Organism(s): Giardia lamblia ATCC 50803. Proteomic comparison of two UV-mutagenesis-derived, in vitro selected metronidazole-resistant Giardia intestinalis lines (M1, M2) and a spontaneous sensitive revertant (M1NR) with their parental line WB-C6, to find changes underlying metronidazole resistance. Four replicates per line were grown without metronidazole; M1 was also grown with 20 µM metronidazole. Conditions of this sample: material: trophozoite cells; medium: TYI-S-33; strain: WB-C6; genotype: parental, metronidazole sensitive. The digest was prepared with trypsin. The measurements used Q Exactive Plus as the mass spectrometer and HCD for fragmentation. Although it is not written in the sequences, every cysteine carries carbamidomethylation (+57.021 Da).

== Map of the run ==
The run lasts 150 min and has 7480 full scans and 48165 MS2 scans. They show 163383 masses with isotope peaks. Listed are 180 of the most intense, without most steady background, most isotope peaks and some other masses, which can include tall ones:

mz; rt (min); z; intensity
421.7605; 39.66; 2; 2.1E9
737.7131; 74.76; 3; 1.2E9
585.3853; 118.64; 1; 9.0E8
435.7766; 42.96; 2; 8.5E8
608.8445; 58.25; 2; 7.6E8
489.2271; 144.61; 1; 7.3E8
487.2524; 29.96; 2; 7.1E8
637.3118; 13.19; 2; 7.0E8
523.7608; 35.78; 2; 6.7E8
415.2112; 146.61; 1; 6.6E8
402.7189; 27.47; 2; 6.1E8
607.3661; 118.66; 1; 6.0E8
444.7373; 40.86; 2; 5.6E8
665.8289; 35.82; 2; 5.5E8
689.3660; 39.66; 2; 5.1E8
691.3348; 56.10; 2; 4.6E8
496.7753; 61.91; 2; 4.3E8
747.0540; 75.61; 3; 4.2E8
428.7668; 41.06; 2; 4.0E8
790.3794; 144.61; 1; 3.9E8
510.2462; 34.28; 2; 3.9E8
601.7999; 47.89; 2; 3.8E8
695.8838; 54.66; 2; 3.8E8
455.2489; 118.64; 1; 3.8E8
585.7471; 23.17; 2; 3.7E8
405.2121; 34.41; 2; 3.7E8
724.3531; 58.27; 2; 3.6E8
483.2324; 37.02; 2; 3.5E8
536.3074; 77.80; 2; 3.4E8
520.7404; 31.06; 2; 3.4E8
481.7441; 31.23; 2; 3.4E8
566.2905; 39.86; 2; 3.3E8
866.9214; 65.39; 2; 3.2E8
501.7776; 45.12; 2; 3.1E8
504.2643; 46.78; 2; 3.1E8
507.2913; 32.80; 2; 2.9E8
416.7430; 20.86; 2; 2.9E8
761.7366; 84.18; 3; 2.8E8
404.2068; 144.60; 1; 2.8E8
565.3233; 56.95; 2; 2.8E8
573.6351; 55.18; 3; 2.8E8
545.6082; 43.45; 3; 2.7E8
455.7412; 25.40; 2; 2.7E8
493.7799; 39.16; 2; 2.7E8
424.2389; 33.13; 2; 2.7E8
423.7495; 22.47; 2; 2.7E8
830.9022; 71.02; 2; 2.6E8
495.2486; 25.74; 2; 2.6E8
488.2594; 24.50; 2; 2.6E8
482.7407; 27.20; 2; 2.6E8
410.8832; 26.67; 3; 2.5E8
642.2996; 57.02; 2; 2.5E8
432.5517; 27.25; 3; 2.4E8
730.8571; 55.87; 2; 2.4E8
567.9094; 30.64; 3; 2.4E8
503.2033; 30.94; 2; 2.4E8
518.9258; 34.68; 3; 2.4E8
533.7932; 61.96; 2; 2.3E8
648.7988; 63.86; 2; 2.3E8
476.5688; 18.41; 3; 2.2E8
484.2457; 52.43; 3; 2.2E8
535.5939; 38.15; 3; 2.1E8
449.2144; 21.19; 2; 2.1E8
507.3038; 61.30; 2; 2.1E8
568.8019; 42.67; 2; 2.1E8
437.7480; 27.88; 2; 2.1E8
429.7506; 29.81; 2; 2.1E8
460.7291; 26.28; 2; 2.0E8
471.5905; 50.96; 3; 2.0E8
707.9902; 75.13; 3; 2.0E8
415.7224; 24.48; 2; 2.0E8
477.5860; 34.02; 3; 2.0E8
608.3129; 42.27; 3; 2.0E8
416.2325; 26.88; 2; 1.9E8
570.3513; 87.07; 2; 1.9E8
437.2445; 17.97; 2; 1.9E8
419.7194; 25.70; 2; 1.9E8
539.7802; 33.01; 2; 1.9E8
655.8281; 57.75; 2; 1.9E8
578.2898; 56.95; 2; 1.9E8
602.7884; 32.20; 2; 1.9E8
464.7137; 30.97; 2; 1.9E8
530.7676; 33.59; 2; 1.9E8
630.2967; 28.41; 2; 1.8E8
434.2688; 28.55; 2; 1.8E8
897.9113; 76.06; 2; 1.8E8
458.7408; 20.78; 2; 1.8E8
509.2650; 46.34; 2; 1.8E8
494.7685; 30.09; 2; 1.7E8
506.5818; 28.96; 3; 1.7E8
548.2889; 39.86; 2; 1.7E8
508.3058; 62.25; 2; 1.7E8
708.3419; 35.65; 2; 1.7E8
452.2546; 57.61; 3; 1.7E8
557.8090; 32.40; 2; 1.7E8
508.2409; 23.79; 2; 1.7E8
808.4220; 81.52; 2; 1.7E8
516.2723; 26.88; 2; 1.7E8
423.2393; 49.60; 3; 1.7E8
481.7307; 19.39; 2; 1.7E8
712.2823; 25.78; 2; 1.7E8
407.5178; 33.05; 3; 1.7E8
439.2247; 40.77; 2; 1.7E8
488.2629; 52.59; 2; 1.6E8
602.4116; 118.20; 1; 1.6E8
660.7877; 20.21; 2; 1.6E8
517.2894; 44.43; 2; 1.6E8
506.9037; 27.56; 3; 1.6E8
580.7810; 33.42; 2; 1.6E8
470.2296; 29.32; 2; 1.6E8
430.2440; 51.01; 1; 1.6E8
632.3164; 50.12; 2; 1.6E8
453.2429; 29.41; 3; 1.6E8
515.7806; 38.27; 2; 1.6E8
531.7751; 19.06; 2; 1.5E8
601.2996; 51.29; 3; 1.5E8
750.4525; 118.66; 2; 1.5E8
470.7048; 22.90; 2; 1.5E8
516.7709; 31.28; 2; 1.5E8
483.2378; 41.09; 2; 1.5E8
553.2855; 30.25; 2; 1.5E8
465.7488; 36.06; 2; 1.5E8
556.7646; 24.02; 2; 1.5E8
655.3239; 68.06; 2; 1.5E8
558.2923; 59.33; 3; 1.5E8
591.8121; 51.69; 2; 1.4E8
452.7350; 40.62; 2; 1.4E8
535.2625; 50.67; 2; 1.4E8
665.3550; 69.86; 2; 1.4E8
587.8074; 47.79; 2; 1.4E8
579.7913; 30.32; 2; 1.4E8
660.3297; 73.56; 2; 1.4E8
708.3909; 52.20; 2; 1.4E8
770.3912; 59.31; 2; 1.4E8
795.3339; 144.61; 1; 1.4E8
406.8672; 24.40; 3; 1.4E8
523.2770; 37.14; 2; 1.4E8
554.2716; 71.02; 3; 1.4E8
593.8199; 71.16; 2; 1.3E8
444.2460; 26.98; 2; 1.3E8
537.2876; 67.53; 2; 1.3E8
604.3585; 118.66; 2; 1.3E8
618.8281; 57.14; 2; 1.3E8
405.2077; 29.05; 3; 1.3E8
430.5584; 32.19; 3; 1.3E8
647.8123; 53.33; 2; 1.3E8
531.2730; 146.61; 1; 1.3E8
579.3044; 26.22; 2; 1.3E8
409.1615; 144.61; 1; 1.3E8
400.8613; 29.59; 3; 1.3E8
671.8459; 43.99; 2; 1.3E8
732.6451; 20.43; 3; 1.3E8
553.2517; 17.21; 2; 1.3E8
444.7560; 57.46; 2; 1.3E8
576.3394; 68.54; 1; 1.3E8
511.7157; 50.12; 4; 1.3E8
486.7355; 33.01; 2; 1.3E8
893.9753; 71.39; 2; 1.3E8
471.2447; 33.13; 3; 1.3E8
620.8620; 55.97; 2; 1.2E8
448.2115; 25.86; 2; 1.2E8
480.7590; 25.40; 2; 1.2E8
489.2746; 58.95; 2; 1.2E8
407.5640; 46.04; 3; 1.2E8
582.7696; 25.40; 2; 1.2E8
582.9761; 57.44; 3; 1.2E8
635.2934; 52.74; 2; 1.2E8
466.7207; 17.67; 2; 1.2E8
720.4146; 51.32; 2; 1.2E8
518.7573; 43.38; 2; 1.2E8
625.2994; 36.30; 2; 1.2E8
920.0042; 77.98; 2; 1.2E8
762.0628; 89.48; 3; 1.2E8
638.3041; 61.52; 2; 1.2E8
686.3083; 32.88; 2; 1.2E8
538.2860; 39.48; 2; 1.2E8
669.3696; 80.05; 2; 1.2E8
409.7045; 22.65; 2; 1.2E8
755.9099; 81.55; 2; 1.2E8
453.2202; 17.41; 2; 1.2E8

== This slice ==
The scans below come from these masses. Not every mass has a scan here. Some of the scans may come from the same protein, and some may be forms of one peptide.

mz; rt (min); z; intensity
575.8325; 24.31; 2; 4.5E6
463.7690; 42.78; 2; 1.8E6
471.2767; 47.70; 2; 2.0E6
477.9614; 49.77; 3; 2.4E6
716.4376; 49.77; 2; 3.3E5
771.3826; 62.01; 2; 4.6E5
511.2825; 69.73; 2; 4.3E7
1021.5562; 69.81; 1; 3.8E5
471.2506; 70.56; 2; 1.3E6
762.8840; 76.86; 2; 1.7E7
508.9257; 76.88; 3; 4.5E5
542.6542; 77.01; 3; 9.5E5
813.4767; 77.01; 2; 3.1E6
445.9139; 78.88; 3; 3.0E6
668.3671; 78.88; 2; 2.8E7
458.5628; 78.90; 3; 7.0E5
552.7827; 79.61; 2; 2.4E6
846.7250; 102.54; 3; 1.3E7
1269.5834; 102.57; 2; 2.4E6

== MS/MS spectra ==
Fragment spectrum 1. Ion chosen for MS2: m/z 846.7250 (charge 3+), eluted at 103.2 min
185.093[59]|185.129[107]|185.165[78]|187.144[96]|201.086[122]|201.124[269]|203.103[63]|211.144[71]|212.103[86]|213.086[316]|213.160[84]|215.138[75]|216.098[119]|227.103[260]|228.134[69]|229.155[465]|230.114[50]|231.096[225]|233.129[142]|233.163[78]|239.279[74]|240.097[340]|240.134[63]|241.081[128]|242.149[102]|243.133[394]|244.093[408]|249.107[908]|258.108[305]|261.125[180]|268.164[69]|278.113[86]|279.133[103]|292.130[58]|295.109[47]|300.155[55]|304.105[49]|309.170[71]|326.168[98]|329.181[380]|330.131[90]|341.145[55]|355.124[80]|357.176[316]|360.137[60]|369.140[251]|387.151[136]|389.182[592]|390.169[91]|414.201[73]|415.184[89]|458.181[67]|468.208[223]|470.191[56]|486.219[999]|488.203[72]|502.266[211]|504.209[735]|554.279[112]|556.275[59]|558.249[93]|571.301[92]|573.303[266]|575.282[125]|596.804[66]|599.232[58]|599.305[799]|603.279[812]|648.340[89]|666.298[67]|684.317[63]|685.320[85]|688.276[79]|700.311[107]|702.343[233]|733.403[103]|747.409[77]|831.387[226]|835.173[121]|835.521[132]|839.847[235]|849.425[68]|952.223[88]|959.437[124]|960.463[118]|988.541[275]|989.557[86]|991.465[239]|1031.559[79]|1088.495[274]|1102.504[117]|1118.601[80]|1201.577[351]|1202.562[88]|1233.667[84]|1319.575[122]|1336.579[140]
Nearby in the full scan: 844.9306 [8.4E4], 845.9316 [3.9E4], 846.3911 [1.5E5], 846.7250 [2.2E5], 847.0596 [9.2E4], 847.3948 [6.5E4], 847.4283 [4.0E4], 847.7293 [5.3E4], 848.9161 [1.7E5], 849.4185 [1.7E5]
Best candidate: AGDIEIPEYNVPYQLAEEQETE picked at isotope +1 (0.90)
Peak labels: 486.219 is b5, 249.107 is y2, 603.279 is internal PEYNV, 599.305 is b6, 504.209 is internal PEYN, 389.182 is internal PYQ, 244.093 is b3, 329.181 is a4, 1201.577 is b11, 357.176 is b4, 573.303 is internal PYQLA, 369.140 is internal EEQ-H2O, 702.343 is internal PYQLAE, 231.096 is y2-H2O, 468.208 is b5-H2O, 502.266 is internal PYQL, 1336.579 is y11, 387.151 is internal EEQ, 1319.575 is y11-NH3, 216.098 is a3, 1102.504 is b10, 330.131 is internal AEE, 415.184 is internal GDIE, 488.203 is y4-H2O, 360.137 is y3-H2O

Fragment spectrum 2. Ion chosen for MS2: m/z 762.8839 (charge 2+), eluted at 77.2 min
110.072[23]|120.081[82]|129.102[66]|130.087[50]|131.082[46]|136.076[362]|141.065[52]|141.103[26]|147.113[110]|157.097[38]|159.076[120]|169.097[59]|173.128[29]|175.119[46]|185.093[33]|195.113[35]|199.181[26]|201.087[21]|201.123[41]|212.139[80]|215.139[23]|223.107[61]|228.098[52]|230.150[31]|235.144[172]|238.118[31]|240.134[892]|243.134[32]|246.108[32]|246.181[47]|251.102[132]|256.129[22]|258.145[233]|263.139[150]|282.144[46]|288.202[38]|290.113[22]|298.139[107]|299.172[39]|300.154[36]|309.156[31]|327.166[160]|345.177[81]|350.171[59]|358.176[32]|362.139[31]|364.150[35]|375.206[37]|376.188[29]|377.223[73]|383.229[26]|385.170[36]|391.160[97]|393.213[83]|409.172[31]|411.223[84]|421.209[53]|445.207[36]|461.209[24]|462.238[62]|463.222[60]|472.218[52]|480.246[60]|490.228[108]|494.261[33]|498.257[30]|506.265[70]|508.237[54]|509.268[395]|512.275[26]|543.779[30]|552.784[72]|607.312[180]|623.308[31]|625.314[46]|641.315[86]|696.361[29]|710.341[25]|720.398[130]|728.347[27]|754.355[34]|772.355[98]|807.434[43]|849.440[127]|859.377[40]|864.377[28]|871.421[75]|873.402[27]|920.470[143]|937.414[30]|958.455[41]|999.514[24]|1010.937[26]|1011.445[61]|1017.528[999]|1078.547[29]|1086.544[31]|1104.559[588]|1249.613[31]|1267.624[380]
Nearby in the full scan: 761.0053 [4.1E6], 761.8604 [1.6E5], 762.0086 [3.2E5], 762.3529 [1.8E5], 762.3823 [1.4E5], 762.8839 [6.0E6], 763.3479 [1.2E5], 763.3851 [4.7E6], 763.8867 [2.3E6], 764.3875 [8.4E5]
Best candidate: GTVYSPAEITEMVK (0.99)
Peak labels: 1017.528 is y9, 240.134 is b3-H2O, 1104.559 is y10, 509.268 is y9 2+, 1267.624 is y11, 136.076 is imm. Y, 258.145 is b3, 607.312 is y5, 235.144 is internal VY-CO, 263.139 is internal VY, 920.470 is y8, 251.102 is internal YS, 720.398 is y6, 849.440 is y7, 159.076 is b2, 147.113 is y1, 490.228 is b5-H2O, 298.139 is internal PAE, 641.315 is internal PAEITE, 411.223 is internal PAEI, 393.213 is a4, 377.223 is y3, 552.784 is y10 2+, 506.265 is y4, 129.102 is y1-H2O, 223.107 is internal YS-CO, 480.246 is a5, 350.171 is internal VYS, 169.097 is internal PA, 508.237 is b5, 421.209 is b4, 141.065 is b2-H2O, 130.087 is y1-NH3, 246.181 is y2, 131.082 is a2, 625.314 is y11-H2O 2+, 201.123 is internal TV, 157.097 is internal SP-CO, 385.170 is internal SPAE, 185.093 is internal SP, 243.134 is internal EI, 1086.544 is y10-H2O, 1249.613 is y11-H2O, 362.139 is internal TEM, 238.118 is internal SPA-H2O, 230.150 is a3, 543.779 is y10-H2O 2+, 173.128 is internal TV-CO, 141.103 is internal PA-CO, 512.275 is internal PAEIT, 999.514 is y9-H2O, 461.209 is internal TEMV, 215.139 is internal IT, 256.129 is internal SPA, 201.087 is internal AE

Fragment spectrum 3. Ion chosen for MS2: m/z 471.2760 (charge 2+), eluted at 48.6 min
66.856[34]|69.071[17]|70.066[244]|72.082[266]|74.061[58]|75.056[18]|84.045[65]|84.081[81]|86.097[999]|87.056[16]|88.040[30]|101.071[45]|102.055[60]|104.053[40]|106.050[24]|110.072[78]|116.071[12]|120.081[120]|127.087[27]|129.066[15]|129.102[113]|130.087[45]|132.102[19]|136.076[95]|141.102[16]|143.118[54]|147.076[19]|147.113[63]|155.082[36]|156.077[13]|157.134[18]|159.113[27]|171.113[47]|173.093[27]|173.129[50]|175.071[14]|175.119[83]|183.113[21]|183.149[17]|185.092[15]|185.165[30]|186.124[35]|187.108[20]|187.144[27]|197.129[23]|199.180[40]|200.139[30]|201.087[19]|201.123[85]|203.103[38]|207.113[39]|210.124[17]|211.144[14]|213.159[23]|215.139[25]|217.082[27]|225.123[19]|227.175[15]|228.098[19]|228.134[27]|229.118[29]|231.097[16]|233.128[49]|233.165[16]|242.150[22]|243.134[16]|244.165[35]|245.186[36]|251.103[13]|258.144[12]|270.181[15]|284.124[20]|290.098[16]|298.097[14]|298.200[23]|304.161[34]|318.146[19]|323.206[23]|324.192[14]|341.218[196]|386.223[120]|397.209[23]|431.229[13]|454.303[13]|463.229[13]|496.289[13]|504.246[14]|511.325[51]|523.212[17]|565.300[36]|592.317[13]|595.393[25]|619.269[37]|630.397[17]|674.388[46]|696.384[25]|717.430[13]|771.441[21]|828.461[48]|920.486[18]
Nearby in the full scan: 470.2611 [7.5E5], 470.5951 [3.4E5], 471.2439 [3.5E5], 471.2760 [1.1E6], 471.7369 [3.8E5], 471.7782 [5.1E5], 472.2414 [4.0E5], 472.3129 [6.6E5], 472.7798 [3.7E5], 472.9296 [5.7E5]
Best candidate: IGPYGLPPK (0.99)
Peak labels: 86.097 is imm. L/I, 70.066 is imm. P, 341.218 is y3, 386.223 is y7 2+, 129.102 is y1-H2O, 136.076 is imm. Y, 84.081 is imm. K-NH3, 147.113 is y1, 143.118 is a2, 511.325 is y5, 828.461 is y8, 171.113 is b2, 674.388 is y6, 130.087 is y1-NH3, 155.082 is internal GP, 244.165 is y2, 127.087 is internal GP-CO, 323.206 is y3-H2O, 771.441 is y7, 318.146 is internal GPY, 183.149 is internal LP-CO, 211.144 is internal LP, 324.192 is y3-NH3, 454.303 is y4, 431.229 is b4

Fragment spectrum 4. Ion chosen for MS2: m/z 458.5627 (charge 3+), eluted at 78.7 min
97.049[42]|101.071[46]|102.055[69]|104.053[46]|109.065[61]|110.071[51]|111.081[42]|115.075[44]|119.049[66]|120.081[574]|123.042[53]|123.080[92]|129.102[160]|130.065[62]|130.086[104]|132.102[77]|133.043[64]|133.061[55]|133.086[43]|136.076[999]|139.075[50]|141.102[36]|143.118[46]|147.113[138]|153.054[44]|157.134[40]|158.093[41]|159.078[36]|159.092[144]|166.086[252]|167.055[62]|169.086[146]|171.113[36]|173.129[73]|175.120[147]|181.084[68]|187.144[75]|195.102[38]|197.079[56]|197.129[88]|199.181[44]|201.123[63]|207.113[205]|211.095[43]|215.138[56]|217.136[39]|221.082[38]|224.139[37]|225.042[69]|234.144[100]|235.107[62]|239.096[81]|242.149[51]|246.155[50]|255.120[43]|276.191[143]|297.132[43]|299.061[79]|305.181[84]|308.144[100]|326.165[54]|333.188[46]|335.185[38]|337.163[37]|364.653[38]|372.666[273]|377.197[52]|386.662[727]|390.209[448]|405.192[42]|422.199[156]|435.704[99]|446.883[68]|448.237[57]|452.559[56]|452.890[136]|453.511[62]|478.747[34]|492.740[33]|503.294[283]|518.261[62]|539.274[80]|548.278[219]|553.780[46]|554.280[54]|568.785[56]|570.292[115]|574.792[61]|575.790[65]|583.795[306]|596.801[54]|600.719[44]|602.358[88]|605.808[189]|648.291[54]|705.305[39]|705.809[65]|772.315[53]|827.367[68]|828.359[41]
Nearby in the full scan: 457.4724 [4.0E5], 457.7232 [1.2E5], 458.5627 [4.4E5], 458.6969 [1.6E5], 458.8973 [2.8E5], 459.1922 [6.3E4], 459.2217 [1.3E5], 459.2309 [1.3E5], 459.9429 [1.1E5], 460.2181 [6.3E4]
Best candidate: YAGTVLEVLGSAR + a calcium ion in place of two protons (+37.947 Da) (site open) (0.90)
Peak labels: 136.076 is imm. Y, 390.209 is y4, 503.294 is y5, 207.113 is a2, 605.808 is y12 2+, 175.120 is y1, 452.890 is precursor-NH3 3+, 570.292 is y11 2+, 602.358 is y6, 235.107 is b2, 452.559 is precursor-H2O 3+, 596.801 is y12-H2O 2+, 772.315 is b7, 246.155 is y2, 333.188 is y3, 158.093 is y1-NH3

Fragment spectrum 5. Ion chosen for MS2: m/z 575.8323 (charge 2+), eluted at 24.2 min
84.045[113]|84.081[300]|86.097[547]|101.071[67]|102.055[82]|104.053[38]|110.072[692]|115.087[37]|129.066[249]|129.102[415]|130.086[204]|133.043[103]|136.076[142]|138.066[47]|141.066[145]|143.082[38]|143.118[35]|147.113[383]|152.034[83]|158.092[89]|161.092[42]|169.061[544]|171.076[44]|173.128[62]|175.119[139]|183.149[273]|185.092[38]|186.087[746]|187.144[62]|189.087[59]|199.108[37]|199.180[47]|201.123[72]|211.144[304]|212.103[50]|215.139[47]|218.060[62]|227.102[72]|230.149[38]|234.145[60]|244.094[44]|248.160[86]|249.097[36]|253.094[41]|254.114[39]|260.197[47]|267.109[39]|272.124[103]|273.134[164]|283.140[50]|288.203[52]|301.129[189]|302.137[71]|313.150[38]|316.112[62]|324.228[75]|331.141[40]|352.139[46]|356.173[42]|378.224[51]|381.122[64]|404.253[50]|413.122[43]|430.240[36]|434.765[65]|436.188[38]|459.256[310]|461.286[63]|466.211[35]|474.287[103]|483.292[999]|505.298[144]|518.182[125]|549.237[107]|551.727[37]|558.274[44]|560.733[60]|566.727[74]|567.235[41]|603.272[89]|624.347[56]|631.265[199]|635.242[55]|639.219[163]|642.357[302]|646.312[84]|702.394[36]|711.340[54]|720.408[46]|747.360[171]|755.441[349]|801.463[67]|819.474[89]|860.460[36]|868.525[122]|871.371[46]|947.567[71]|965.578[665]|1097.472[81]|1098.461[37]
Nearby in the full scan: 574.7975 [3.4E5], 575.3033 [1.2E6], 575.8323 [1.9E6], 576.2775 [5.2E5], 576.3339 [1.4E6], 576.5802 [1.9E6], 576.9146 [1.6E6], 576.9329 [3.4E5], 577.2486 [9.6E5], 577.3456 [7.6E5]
Best candidate: GQPLLHTGTVK (0.98)
Peak labels: 483.292 is y9 2+, 186.087 is b2, 110.072 is imm. H, 965.578 is y9, 86.097 is imm. L/I, 169.061 is b2-NH3, 129.102 is y1-H2O, 147.113 is y1, 755.441 is y7, 211.144 is internal PL, 642.357 is y6, 84.081 is imm. K-NH3, 183.149 is internal PL-CO, 130.086 is y1-NH3, 505.298 is y5, 868.525 is y8, 84.045 is imm. Q-NH3, 474.287 is y9-H2O 2+, 158.092 is a2, 324.228 is internal PLL, 201.123 is internal TV, 947.567 is y9-H2O, 101.071 is imm. Q, 434.765 is y8 2+, 461.286 is internal PLLH, 173.128 is internal TV-CO, 624.347 is y6-H2O, 378.224 is y7 2+, 404.253 is y4, 283.140 is b3

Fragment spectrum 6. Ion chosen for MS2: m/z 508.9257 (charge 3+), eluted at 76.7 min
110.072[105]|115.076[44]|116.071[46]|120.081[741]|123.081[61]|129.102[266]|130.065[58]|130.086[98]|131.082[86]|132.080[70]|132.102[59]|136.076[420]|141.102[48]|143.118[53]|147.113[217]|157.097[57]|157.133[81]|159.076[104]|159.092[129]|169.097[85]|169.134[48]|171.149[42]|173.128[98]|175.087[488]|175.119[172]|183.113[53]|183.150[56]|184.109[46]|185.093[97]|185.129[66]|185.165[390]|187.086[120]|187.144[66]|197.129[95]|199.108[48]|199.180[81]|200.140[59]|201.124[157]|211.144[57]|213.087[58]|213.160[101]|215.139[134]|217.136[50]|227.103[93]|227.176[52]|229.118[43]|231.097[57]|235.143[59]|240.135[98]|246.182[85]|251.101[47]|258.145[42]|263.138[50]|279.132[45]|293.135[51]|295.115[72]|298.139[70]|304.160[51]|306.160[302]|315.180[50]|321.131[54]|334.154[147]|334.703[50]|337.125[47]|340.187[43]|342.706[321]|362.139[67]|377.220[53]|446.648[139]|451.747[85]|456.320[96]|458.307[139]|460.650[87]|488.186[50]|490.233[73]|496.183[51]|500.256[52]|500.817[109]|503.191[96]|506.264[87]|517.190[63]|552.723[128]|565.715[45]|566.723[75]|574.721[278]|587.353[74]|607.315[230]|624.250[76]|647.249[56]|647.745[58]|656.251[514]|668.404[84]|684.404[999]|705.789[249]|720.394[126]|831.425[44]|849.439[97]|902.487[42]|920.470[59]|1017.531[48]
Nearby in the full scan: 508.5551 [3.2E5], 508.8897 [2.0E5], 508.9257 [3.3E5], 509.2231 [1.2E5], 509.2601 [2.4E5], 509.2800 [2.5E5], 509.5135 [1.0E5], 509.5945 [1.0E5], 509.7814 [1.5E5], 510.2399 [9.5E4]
Same neutral mass as scan 2, in a different charge state and at about the same time. The peaks in common include that scan's y2, y3, y4, y5, y6, y7, y8 and y9.
Best candidate: GTVYSPAEITEMVK (0.99)
Peak labels: 136.076 is imm. Y, 129.102 is y1-H2O, 607.315 is y5, 147.113 is y1, 720.394 is y6, 159.076 is b2, 130.086 is y1-NH3, 240.135 is b3-H2O, 849.439 is y7, 506.264 is y4, 131.082 is a2, 246.182 is y2, 490.233 is b5-H2O, 920.470 is y8, 377.220 is y3, 304.160 is y5 2+, 1017.531 is y9, 831.425 is y7-H2O, 258.145 is b3

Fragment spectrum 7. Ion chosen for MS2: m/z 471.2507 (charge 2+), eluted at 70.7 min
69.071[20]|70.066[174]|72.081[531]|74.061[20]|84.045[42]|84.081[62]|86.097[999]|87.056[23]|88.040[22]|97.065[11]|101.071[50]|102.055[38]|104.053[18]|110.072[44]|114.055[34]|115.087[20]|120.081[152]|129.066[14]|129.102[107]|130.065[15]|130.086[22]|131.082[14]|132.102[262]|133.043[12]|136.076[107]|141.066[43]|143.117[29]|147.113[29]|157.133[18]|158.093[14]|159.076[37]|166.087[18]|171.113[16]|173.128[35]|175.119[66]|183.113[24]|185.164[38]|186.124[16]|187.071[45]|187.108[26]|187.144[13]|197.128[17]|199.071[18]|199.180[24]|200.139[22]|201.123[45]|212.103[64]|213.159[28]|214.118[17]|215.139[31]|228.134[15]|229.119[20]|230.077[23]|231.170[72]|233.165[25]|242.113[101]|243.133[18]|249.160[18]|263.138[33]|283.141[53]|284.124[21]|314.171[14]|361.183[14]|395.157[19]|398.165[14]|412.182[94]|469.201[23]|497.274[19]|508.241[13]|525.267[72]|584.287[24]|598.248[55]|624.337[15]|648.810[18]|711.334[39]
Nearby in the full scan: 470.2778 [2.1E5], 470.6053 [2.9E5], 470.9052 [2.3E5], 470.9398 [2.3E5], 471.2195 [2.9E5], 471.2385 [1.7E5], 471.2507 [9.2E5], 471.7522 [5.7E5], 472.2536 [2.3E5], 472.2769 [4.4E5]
Best candidate: ADPNAEIVL (0.99)
Peak labels: 86.097 is imm. L/I, 72.081 is imm. V, 132.102 is y1, 70.066 is imm. P, 412.182 is internal PNAE, 525.267 is internal PNAEI, 231.170 is y2, 212.103 is internal PN, 598.248 is b6, 283.141 is internal PNA, 187.071 is b2, 84.045 is imm. E-H2O, 711.334 is b7, 102.055 is imm. E, 159.076 is a2, 215.139 is internal EI-CO, 213.159 is y2-H2O, 469.201 is b5, 87.056 is imm. N, 88.040 is imm. D, 284.124 is b3, 243.133 is internal EI, 624.337 is internal PNAEIV, 314.171 is internal AEI, 398.165 is b4

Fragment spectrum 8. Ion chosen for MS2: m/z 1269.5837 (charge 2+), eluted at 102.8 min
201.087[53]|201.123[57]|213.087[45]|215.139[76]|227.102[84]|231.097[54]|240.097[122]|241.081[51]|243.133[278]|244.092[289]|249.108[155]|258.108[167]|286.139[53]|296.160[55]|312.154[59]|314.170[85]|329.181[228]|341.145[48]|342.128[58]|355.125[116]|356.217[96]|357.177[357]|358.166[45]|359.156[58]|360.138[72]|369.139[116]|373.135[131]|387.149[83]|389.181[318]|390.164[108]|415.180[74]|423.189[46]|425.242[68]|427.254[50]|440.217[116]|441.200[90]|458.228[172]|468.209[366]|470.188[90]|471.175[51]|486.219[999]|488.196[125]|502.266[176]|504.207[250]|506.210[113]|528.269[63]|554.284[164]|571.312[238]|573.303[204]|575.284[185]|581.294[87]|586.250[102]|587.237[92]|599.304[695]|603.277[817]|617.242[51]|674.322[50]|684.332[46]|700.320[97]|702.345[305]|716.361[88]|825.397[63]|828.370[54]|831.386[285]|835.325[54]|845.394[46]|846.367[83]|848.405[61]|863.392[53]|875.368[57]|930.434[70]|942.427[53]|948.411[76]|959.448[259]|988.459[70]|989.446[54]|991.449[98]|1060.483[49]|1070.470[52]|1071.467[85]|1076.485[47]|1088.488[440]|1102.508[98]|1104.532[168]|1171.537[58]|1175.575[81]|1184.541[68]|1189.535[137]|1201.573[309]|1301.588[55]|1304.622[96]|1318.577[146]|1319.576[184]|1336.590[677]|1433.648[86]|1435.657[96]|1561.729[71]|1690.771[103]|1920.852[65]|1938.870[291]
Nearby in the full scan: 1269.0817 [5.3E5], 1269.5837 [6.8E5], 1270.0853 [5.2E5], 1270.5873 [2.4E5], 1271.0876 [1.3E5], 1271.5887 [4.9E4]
Best candidate: AGDIEIPEYNVPYQLAEEQETE picked at isotope +1 (0.99)
Peak labels: 486.219 is b5, 603.277 is internal PEYNV, 599.304 is b6, 1336.590 is y11, 468.209 is b5-H2O, 357.177 is b4, 389.181 is internal PYQ, 1201.573 is b11, 702.345 is internal PYQLAE, 1938.870 is y16, 244.092 is b3, 504.207 is internal PEYN, 571.312 is a6, 329.181 is a4, 573.303 is internal PYQLA, 1319.576 is y11-H2O isotope, 502.266 is internal PYQL, 249.108 is y2, 1318.577 is y11-H2O, 488.196 is y4-H2O, 369.139 is internal EEQ-H2O, 506.210 is y4, 390.164 is internal PEY, 1102.508 is b10, 356.217 is internal IEI, 1435.657 is y12, 581.294 is b6-H2O, 314.170 is internal LAE, 387.149 is internal EEQ, 948.411 is y8, 415.180 is internal GDIE, 360.138 is y3-H2O, 988.459 is b9, 1184.541 is b11-NH3, 1920.852 is y16-H2O, 825.397 is b8, 359.156 is internal QET, 296.160 is internal LAE-H2O, 835.325 is y7, 231.097 is y2-H2O, 286.139 is internal GDI, 617.242 is y5-H2O, 341.145 is internal QET-H2O

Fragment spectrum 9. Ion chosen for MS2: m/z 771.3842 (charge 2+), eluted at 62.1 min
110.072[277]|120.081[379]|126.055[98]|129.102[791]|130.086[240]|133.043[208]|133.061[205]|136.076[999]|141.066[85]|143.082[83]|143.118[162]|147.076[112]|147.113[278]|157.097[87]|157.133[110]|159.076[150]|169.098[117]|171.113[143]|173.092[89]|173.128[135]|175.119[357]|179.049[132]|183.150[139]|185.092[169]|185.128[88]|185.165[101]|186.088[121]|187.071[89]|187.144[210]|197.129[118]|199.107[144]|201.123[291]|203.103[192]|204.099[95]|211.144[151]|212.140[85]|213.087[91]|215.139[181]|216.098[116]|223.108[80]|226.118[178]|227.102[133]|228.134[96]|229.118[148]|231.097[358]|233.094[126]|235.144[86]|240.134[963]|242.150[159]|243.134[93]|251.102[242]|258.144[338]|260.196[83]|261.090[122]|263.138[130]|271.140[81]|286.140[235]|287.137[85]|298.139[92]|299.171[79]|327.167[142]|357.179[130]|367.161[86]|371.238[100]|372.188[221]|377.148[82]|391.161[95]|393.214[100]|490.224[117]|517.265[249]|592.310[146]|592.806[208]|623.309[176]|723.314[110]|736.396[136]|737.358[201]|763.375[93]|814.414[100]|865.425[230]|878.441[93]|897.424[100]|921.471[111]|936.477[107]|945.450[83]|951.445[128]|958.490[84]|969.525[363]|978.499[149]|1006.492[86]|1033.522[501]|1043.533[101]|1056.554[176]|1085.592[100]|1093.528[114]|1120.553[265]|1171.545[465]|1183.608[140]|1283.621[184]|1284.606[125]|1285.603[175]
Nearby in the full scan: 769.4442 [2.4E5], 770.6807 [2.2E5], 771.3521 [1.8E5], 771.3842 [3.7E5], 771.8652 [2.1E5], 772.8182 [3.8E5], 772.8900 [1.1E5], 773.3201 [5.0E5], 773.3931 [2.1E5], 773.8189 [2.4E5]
Best candidate: GTVYSPAEITEM[Oxidation]VK picked at isotope +1 (0.99)
Peak labels: 136.076 is imm. Y, 240.134 is b3-H2O, 129.102 is y1-H2O, 1033.522 is y9, 969.525 is y9-CH4SO, 258.144 is b3, 147.113 is y1, 1120.553 is y10, 517.265 is y9 2+, 130.086 is y1-NH3, 865.425 is y7, 1283.621 is y11, 623.309 is y5, 1056.554 is y10-CH4SO, 159.076 is b2, 736.396 is y6, 490.224 is b5-H2O, 936.477 is y8, 393.214 is y3, 298.139 is internal PAE, 141.066 is b2-H2O

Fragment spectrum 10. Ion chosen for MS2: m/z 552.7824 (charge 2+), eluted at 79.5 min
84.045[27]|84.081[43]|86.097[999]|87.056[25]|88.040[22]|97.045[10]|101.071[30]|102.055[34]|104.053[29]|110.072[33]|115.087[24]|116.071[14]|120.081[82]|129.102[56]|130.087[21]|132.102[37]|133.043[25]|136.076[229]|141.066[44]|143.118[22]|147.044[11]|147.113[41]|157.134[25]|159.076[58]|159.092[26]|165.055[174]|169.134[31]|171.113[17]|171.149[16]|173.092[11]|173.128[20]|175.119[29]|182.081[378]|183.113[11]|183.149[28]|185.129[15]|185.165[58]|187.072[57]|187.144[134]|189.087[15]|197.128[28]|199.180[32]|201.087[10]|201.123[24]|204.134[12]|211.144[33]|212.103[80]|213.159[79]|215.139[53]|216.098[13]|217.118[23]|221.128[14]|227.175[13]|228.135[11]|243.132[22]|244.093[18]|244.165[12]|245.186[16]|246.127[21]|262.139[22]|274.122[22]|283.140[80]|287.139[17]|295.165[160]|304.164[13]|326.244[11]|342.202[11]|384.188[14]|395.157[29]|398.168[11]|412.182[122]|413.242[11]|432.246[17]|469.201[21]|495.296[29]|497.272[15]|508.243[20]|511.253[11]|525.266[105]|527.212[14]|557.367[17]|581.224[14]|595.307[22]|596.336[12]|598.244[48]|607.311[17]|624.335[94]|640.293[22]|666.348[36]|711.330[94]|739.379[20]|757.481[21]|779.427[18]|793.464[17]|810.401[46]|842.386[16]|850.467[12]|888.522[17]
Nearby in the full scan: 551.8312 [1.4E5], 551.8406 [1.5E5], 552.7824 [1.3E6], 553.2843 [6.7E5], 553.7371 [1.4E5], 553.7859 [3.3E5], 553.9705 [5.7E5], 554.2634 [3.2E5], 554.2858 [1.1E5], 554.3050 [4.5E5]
Compared with scan 7, the neutral mass is about 163.06 Da heavier. Shared peaks include that scan's b2, b4, b5, b6 and b7. Moved by the same mass: scan 7's y1 to 295.165 (y2 here).
Best candidate: ADPNAEIVLY (0.99)
Peak labels: 86.097 is imm. L/I, 182.081 is y1, 136.076 is imm. Y, 295.165 is y2, 412.182 is internal PNAE, 525.266 is internal PNAEI, 711.330 is b7, 624.335 is internal PNAEIV, 212.103 is internal PN, 283.140 is internal PNA, 213.159 is internal IV, 159.076 is a2, 185.165 is internal IV-CO, 187.072 is b2, 215.139 is internal EI-CO, 598.244 is b6, 810.401 is b8, 102.055 is imm. E, 84.045 is imm. E-H2O, 87.056 is imm. N, 88.040 is imm. D, 243.132 is internal EI, 469.201 is b5, 581.224 is b6-NH3, 398.168 is b4, 173.092 is internal AE-CO, 326.244 is internal IVL, 413.242 is internal AEIV, 342.202 is internal EIV, 201.087 is internal AE

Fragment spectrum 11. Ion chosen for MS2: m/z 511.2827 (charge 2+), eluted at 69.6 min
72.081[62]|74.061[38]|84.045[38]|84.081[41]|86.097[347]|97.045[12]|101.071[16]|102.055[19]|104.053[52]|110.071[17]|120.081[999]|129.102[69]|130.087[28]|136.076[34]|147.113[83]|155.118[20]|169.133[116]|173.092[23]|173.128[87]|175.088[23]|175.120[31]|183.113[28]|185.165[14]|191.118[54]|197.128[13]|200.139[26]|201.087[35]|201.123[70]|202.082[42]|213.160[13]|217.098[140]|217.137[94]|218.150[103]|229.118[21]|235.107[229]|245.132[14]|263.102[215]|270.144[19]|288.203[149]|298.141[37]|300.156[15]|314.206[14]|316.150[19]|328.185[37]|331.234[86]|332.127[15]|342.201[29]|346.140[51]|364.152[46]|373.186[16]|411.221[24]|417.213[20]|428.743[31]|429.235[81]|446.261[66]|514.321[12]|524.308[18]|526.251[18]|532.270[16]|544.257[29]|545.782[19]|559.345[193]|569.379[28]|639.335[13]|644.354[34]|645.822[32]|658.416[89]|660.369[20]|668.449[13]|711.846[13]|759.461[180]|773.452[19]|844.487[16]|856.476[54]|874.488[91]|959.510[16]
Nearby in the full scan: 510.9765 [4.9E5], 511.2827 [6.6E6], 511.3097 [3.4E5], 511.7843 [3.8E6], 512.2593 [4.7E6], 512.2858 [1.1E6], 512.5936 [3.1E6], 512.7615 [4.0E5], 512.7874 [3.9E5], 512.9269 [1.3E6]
Best candidate: FDTVLDIAK (0.99)
Peak labels: 120.081 is imm. F, 86.097 is imm. L/I, 235.107 is a2, 263.102 is b2, 559.345 is y5, 759.461 is y7, 218.150 is y2, 874.488 is y8, 658.416 is y6, 331.234 is y3, 147.113 is y1, 429.235 is y4-NH3, 201.123 is y2-NH3, 129.102 is y1-H2O, 446.261 is y4, 72.081 is imm. V, 856.476 is y8-H2O, 346.140 is b3-H2O, 364.152 is b3, 84.081 is imm. K-NH3, 74.061 is imm. T, 328.185 is internal VLD, 298.141 is internal DTV-H2O, 428.743 is y8-H2O 2+, 342.201 is internal LDI, 130.087 is y1-NH3, 200.139 is y2-H2O, 229.118 is internal LD, 316.150 is internal DTV, 300.156 is internal DIA, 185.165 is internal VL-CO, 314.206 is y3-NH3, 213.160 is internal VL
Further peaks fit a co-eluting peptide: IMAEMDALKEDLR [z=3] - 175.120 is y1, 245.132 is b2, 288.203 is y2, 532.270 is y4, 660.369 is y5, 773.452 is y6, 844.487 is y7, 959.510 is y8

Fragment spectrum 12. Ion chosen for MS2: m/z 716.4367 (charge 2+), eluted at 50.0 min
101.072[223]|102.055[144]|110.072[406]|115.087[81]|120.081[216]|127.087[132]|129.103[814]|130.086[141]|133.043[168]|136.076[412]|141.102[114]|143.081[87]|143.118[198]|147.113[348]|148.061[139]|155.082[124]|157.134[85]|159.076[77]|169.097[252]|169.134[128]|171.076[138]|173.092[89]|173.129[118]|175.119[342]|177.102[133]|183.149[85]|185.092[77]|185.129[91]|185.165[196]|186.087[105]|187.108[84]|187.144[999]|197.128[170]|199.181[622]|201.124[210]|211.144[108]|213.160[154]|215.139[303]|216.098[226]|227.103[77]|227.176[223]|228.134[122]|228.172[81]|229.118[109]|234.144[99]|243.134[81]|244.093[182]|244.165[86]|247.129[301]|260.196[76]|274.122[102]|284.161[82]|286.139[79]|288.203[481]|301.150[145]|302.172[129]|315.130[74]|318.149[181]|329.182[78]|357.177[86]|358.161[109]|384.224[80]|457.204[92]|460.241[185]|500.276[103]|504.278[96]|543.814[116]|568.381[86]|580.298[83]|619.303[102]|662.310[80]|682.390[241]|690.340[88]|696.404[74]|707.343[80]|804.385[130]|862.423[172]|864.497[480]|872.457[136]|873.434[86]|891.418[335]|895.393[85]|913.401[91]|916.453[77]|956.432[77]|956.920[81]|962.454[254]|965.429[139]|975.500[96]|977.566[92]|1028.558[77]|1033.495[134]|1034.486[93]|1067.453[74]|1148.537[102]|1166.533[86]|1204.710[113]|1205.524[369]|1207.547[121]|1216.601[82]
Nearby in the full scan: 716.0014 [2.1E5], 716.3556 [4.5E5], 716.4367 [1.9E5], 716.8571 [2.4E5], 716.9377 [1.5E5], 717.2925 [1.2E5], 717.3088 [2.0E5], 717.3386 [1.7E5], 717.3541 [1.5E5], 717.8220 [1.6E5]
Best candidate: VKGGIIPAPNALGPK (0.90)
Peak labels: 129.103 is y1-H2O, 864.497 is y9, 147.113 is y1, 130.086 is y1-NH3, 1204.710 is y13, 211.144 is b2-NH3, 568.381 is b6, 244.165 is y2, 284.161 is y3-NH3, 228.172 is b2, 384.224 is y8 2+, 696.404 is y7

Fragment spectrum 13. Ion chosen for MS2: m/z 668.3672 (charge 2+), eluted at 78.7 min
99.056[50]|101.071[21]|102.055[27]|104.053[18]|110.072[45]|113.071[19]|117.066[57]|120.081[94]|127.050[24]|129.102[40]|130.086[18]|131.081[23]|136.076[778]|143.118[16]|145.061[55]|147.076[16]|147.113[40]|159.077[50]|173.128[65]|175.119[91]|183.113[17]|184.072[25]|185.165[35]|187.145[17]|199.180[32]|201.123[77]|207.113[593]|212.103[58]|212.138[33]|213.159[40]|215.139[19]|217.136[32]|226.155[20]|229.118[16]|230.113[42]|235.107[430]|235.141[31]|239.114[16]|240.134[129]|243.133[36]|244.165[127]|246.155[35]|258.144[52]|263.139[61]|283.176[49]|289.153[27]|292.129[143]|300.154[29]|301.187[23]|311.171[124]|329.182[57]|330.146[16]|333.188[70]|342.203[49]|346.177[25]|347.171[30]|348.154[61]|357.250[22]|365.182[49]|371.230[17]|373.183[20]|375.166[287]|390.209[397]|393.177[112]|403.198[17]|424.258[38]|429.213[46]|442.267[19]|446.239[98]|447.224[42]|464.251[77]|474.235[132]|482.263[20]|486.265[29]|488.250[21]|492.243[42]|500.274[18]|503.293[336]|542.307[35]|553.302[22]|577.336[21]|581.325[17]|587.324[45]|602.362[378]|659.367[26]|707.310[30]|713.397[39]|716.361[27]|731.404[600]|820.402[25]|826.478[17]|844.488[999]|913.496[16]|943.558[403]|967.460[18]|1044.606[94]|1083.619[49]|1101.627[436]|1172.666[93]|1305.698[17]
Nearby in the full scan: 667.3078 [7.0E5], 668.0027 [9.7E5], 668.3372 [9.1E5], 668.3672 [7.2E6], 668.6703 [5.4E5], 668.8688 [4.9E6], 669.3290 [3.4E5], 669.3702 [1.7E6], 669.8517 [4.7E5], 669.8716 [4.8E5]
Against scan 4, this peptide measures about 37.95 Da lighter. Shared peaks include scan 4's b2, y1, y2, y3, y4, y5 and y6.
Best candidate: YAGTVLEVLGSAR (0.99)
Peak labels: 844.488 is y8, 136.076 is imm. Y, 731.404 is y7, 207.113 is a2, 1101.627 is y11, 235.107 is b2, 943.558 is y9, 390.209 is y4, 602.362 is y6, 503.293 is y5, 375.166 is b4-H2O, 292.129 is b3, 474.235 is b5-H2O, 240.134 is internal GTV-H2O, 393.177 is b4, 1044.606 is y10, 1172.666 is y12, 175.119 is y1, 464.251 is a5, 201.123 is internal TV, 333.188 is y3, 173.128 is internal TV-CO, 212.103 is internal AGT-H2O, 329.182 is internal AGTV, 117.066 is internal GS-CO, 145.061 is internal GS, 258.144 is internal GTV, 159.077 is internal GT, 1083.619 is y11-H2O, 342.203 is internal VLE, 365.182 is a4, 587.324 is b6-H2O, 230.113 is internal AGT, 492.243 is b5, 213.159 is internal VL, 713.397 is y7-H2O, 243.133 is internal LE, 542.307 is y11-H2O 2+, 185.165 is internal VL-CO, 246.155 is y2, 486.265 is y5-NH3, 716.361 is b7-H2O, 102.055 is imm. E, 659.367 is precursor-H2O 2+, 127.050 is internal GS-H2O, 131.081 is internal GT-CO, 373.183 is y4-NH3, 215.139 is internal LE-CO, 371.230 is internal GTVL, 826.478 is y8-H2O, 183.113 is internal TV-H2O, 229.118 is internal EV

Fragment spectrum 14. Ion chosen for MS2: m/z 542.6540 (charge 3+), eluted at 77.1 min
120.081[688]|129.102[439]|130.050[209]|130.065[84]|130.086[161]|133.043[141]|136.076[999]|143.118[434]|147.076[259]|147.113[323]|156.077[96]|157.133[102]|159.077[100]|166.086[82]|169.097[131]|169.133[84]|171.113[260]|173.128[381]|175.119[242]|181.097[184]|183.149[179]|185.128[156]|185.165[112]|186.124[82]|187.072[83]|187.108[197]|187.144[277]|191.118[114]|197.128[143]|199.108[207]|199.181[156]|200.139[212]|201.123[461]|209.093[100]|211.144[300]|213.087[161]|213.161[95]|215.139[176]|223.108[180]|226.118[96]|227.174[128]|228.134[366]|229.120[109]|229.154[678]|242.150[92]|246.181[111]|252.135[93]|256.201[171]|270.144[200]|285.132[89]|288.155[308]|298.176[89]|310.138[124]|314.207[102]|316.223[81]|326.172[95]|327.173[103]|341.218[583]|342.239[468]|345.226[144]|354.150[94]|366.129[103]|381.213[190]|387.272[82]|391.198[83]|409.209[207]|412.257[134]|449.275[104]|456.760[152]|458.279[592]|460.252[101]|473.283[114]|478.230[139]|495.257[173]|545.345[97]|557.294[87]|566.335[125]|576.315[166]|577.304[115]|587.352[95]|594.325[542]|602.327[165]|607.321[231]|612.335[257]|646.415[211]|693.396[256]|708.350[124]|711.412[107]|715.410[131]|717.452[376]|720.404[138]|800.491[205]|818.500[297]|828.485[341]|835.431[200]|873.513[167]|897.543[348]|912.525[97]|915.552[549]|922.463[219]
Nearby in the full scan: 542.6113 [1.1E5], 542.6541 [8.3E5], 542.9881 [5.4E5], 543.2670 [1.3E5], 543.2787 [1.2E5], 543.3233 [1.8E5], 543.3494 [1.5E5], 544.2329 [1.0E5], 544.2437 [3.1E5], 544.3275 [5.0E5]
Best candidate: QPTVSVVPTASSLLVK (0.99)
Peak labels: 229.154 is y2-NH3, 458.279 is y9 2+, 915.552 is y9, 594.325 is b6-H2O, 342.239 is y3-NH3, 129.102 is y1-H2O, 717.452 is y7, 897.543 is y9-H2O, 147.113 is y1, 288.155 is internal TVS, 818.500 is y8, 612.335 is b6, 693.396 is b7-H2O, 646.415 is y6, 409.209 is b4-NH3, 800.491 is y8-H2O, 270.144 is internal PTA, 495.257 is b5-H2O, 130.086 is y1-NH3, 310.138 is b3-NH3, 246.181 is y2, 449.275 is y9-H2O 2+, 314.207 is internal SLL, 209.093 is b2-NH3, 226.118 is b2, 252.135 is internal PTA-H2O, 298.176 is internal PTV, 557.294 is internal PTASSL

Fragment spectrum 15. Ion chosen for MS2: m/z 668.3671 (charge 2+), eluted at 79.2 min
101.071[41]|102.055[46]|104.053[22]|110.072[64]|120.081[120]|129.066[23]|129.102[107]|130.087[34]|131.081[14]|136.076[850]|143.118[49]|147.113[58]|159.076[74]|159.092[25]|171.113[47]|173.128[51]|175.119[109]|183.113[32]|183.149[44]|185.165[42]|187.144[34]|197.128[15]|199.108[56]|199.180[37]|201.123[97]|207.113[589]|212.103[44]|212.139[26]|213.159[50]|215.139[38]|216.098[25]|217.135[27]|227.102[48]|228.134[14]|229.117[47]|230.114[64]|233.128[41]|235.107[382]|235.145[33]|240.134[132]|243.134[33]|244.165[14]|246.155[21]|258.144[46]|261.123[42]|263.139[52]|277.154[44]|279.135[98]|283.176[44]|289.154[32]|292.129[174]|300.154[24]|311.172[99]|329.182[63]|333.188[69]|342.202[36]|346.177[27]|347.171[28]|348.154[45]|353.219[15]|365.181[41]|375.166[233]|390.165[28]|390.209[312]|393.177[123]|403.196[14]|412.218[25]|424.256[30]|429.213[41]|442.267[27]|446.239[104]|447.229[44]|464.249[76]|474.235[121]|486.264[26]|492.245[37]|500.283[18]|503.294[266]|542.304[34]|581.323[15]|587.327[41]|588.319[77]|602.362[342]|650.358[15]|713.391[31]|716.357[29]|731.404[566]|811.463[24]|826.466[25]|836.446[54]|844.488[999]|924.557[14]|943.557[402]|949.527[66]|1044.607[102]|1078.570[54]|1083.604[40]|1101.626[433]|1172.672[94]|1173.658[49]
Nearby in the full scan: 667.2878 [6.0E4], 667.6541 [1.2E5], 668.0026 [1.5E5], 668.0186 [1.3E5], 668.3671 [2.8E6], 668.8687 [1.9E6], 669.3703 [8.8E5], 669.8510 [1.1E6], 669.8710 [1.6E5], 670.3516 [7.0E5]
Same precursor as scan 13. Shared peaks include that scan's y5, y6, y7, y8, y9, y10, y11 and y12.
Best candidate: YAGTVLEVLGSAR (0.99)
Peak labels: 844.488 is y8, 136.076 is imm. Y, 207.113 is a2, 731.404 is y7, 1101.626 is y11, 943.557 is y9, 235.107 is b2, 602.362 is y6, 390.209 is y4, 503.294 is y5, 375.166 is b4-H2O, 292.129 is b3, 240.134 is internal GTV-H2O, 393.177 is b4, 474.235 is b5-H2O, 175.119 is y1, 1044.607 is y10, 201.123 is internal TV, 1172.672 is y12, 464.249 is a5, 159.076 is internal GT, 333.188 is y3, 230.114 is internal AGT, 329.182 is internal AGTV, 173.128 is internal TV-CO, 213.159 is internal VL, 143.118 is internal LG-CO, 171.113 is internal LG, 229.117 is internal EV, 102.055 is imm. E, 258.144 is internal GTV, 212.103 is internal AGT-H2O, 185.165 is internal VL-CO, 101.071 is internal AG-CO, 365.181 is a4, 215.139 is internal LE-CO, 492.245 is b5, 342.202 is internal VLE, 243.134 is internal LE, 183.113 is internal TV-H2O, 713.391 is y7-H2O, 716.357 is b7-H2O, 486.264 is y5-NH3, 216.098 is internal GSA, 129.066 is internal AG, 246.155 is y2, 131.081 is internal GT-CO

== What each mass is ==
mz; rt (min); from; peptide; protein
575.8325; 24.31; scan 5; GQPLLHTGTVK; Ribosomal protein L12 (A8B8F8)
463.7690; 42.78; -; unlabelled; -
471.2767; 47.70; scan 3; IGPYGLPPK; Ribosomal protein L12 (A8B8F8)
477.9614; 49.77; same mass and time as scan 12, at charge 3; VKGGIIPAPNALGPK; Ribosomal protein L12 (A8B8F8)
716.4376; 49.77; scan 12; VKGGIIPAPNALGPK; Ribosomal protein L12 (A8B8F8)
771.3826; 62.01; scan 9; GTVYSPAEITEM[Oxidation]VK picked at isotope +1; Ribosomal protein L12 (A8B8F8)
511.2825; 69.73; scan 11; FDTVLDIAK; Ribosomal protein L12 (A8B8F8)
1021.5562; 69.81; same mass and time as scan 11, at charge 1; FDTVLDIAK; Ribosomal protein L12 (A8B8F8)
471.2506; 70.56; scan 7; ADPNAEIVL; Ribosomal protein L12 (A8B8F8)
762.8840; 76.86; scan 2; GTVYSPAEITEMVK; Ribosomal protein L12 (A8B8F8)
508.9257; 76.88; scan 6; GTVYSPAEITEMVK; Ribosomal protein L12 (A8B8F8)
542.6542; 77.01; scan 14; QPTVSVVPTASSLLVK; Ribosomal protein L12 (A8B8F8)
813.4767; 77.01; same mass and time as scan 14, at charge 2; QPTVSVVPTASSLLVK; Ribosomal protein L12 (A8B8F8)
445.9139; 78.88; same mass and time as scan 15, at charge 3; YAGTVLEVLGSAR; Ribosomal protein L12 (A8B8F8)
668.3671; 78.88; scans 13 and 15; YAGTVLEVLGSAR; Ribosomal protein L12 (A8B8F8)
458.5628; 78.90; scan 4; YAGTVLEVLGSAR with a calcium ion in place of two protons (+37.947 Da) (unlocalised); Ribosomal protein L12 (A8B8F8)
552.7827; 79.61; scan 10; ADPNAEIVLY; Ribosomal protein L12 (A8B8F8)
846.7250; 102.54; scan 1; AGDIEIPEYNVPYQLAEEQETE picked at isotope +1; Ribosomal protein L12 (A8B8F8)
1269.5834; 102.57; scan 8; AGDIEIPEYNVPYQLAEEQETE picked at isotope +1; Ribosomal protein L12 (A8B8F8)

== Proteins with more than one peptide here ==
- Scans 1, 2, 3, 4, 5, 6, 7, 8, 9, 10, 11, 12, 13, 14 and 15: 10 peptides of Ribosomal protein L12 (GL50803_0014938, A8B8F8). These scans cover residues 5-14, 17-40, 68-83, 95-114, 125-137 and 147-182 of its 182 residues.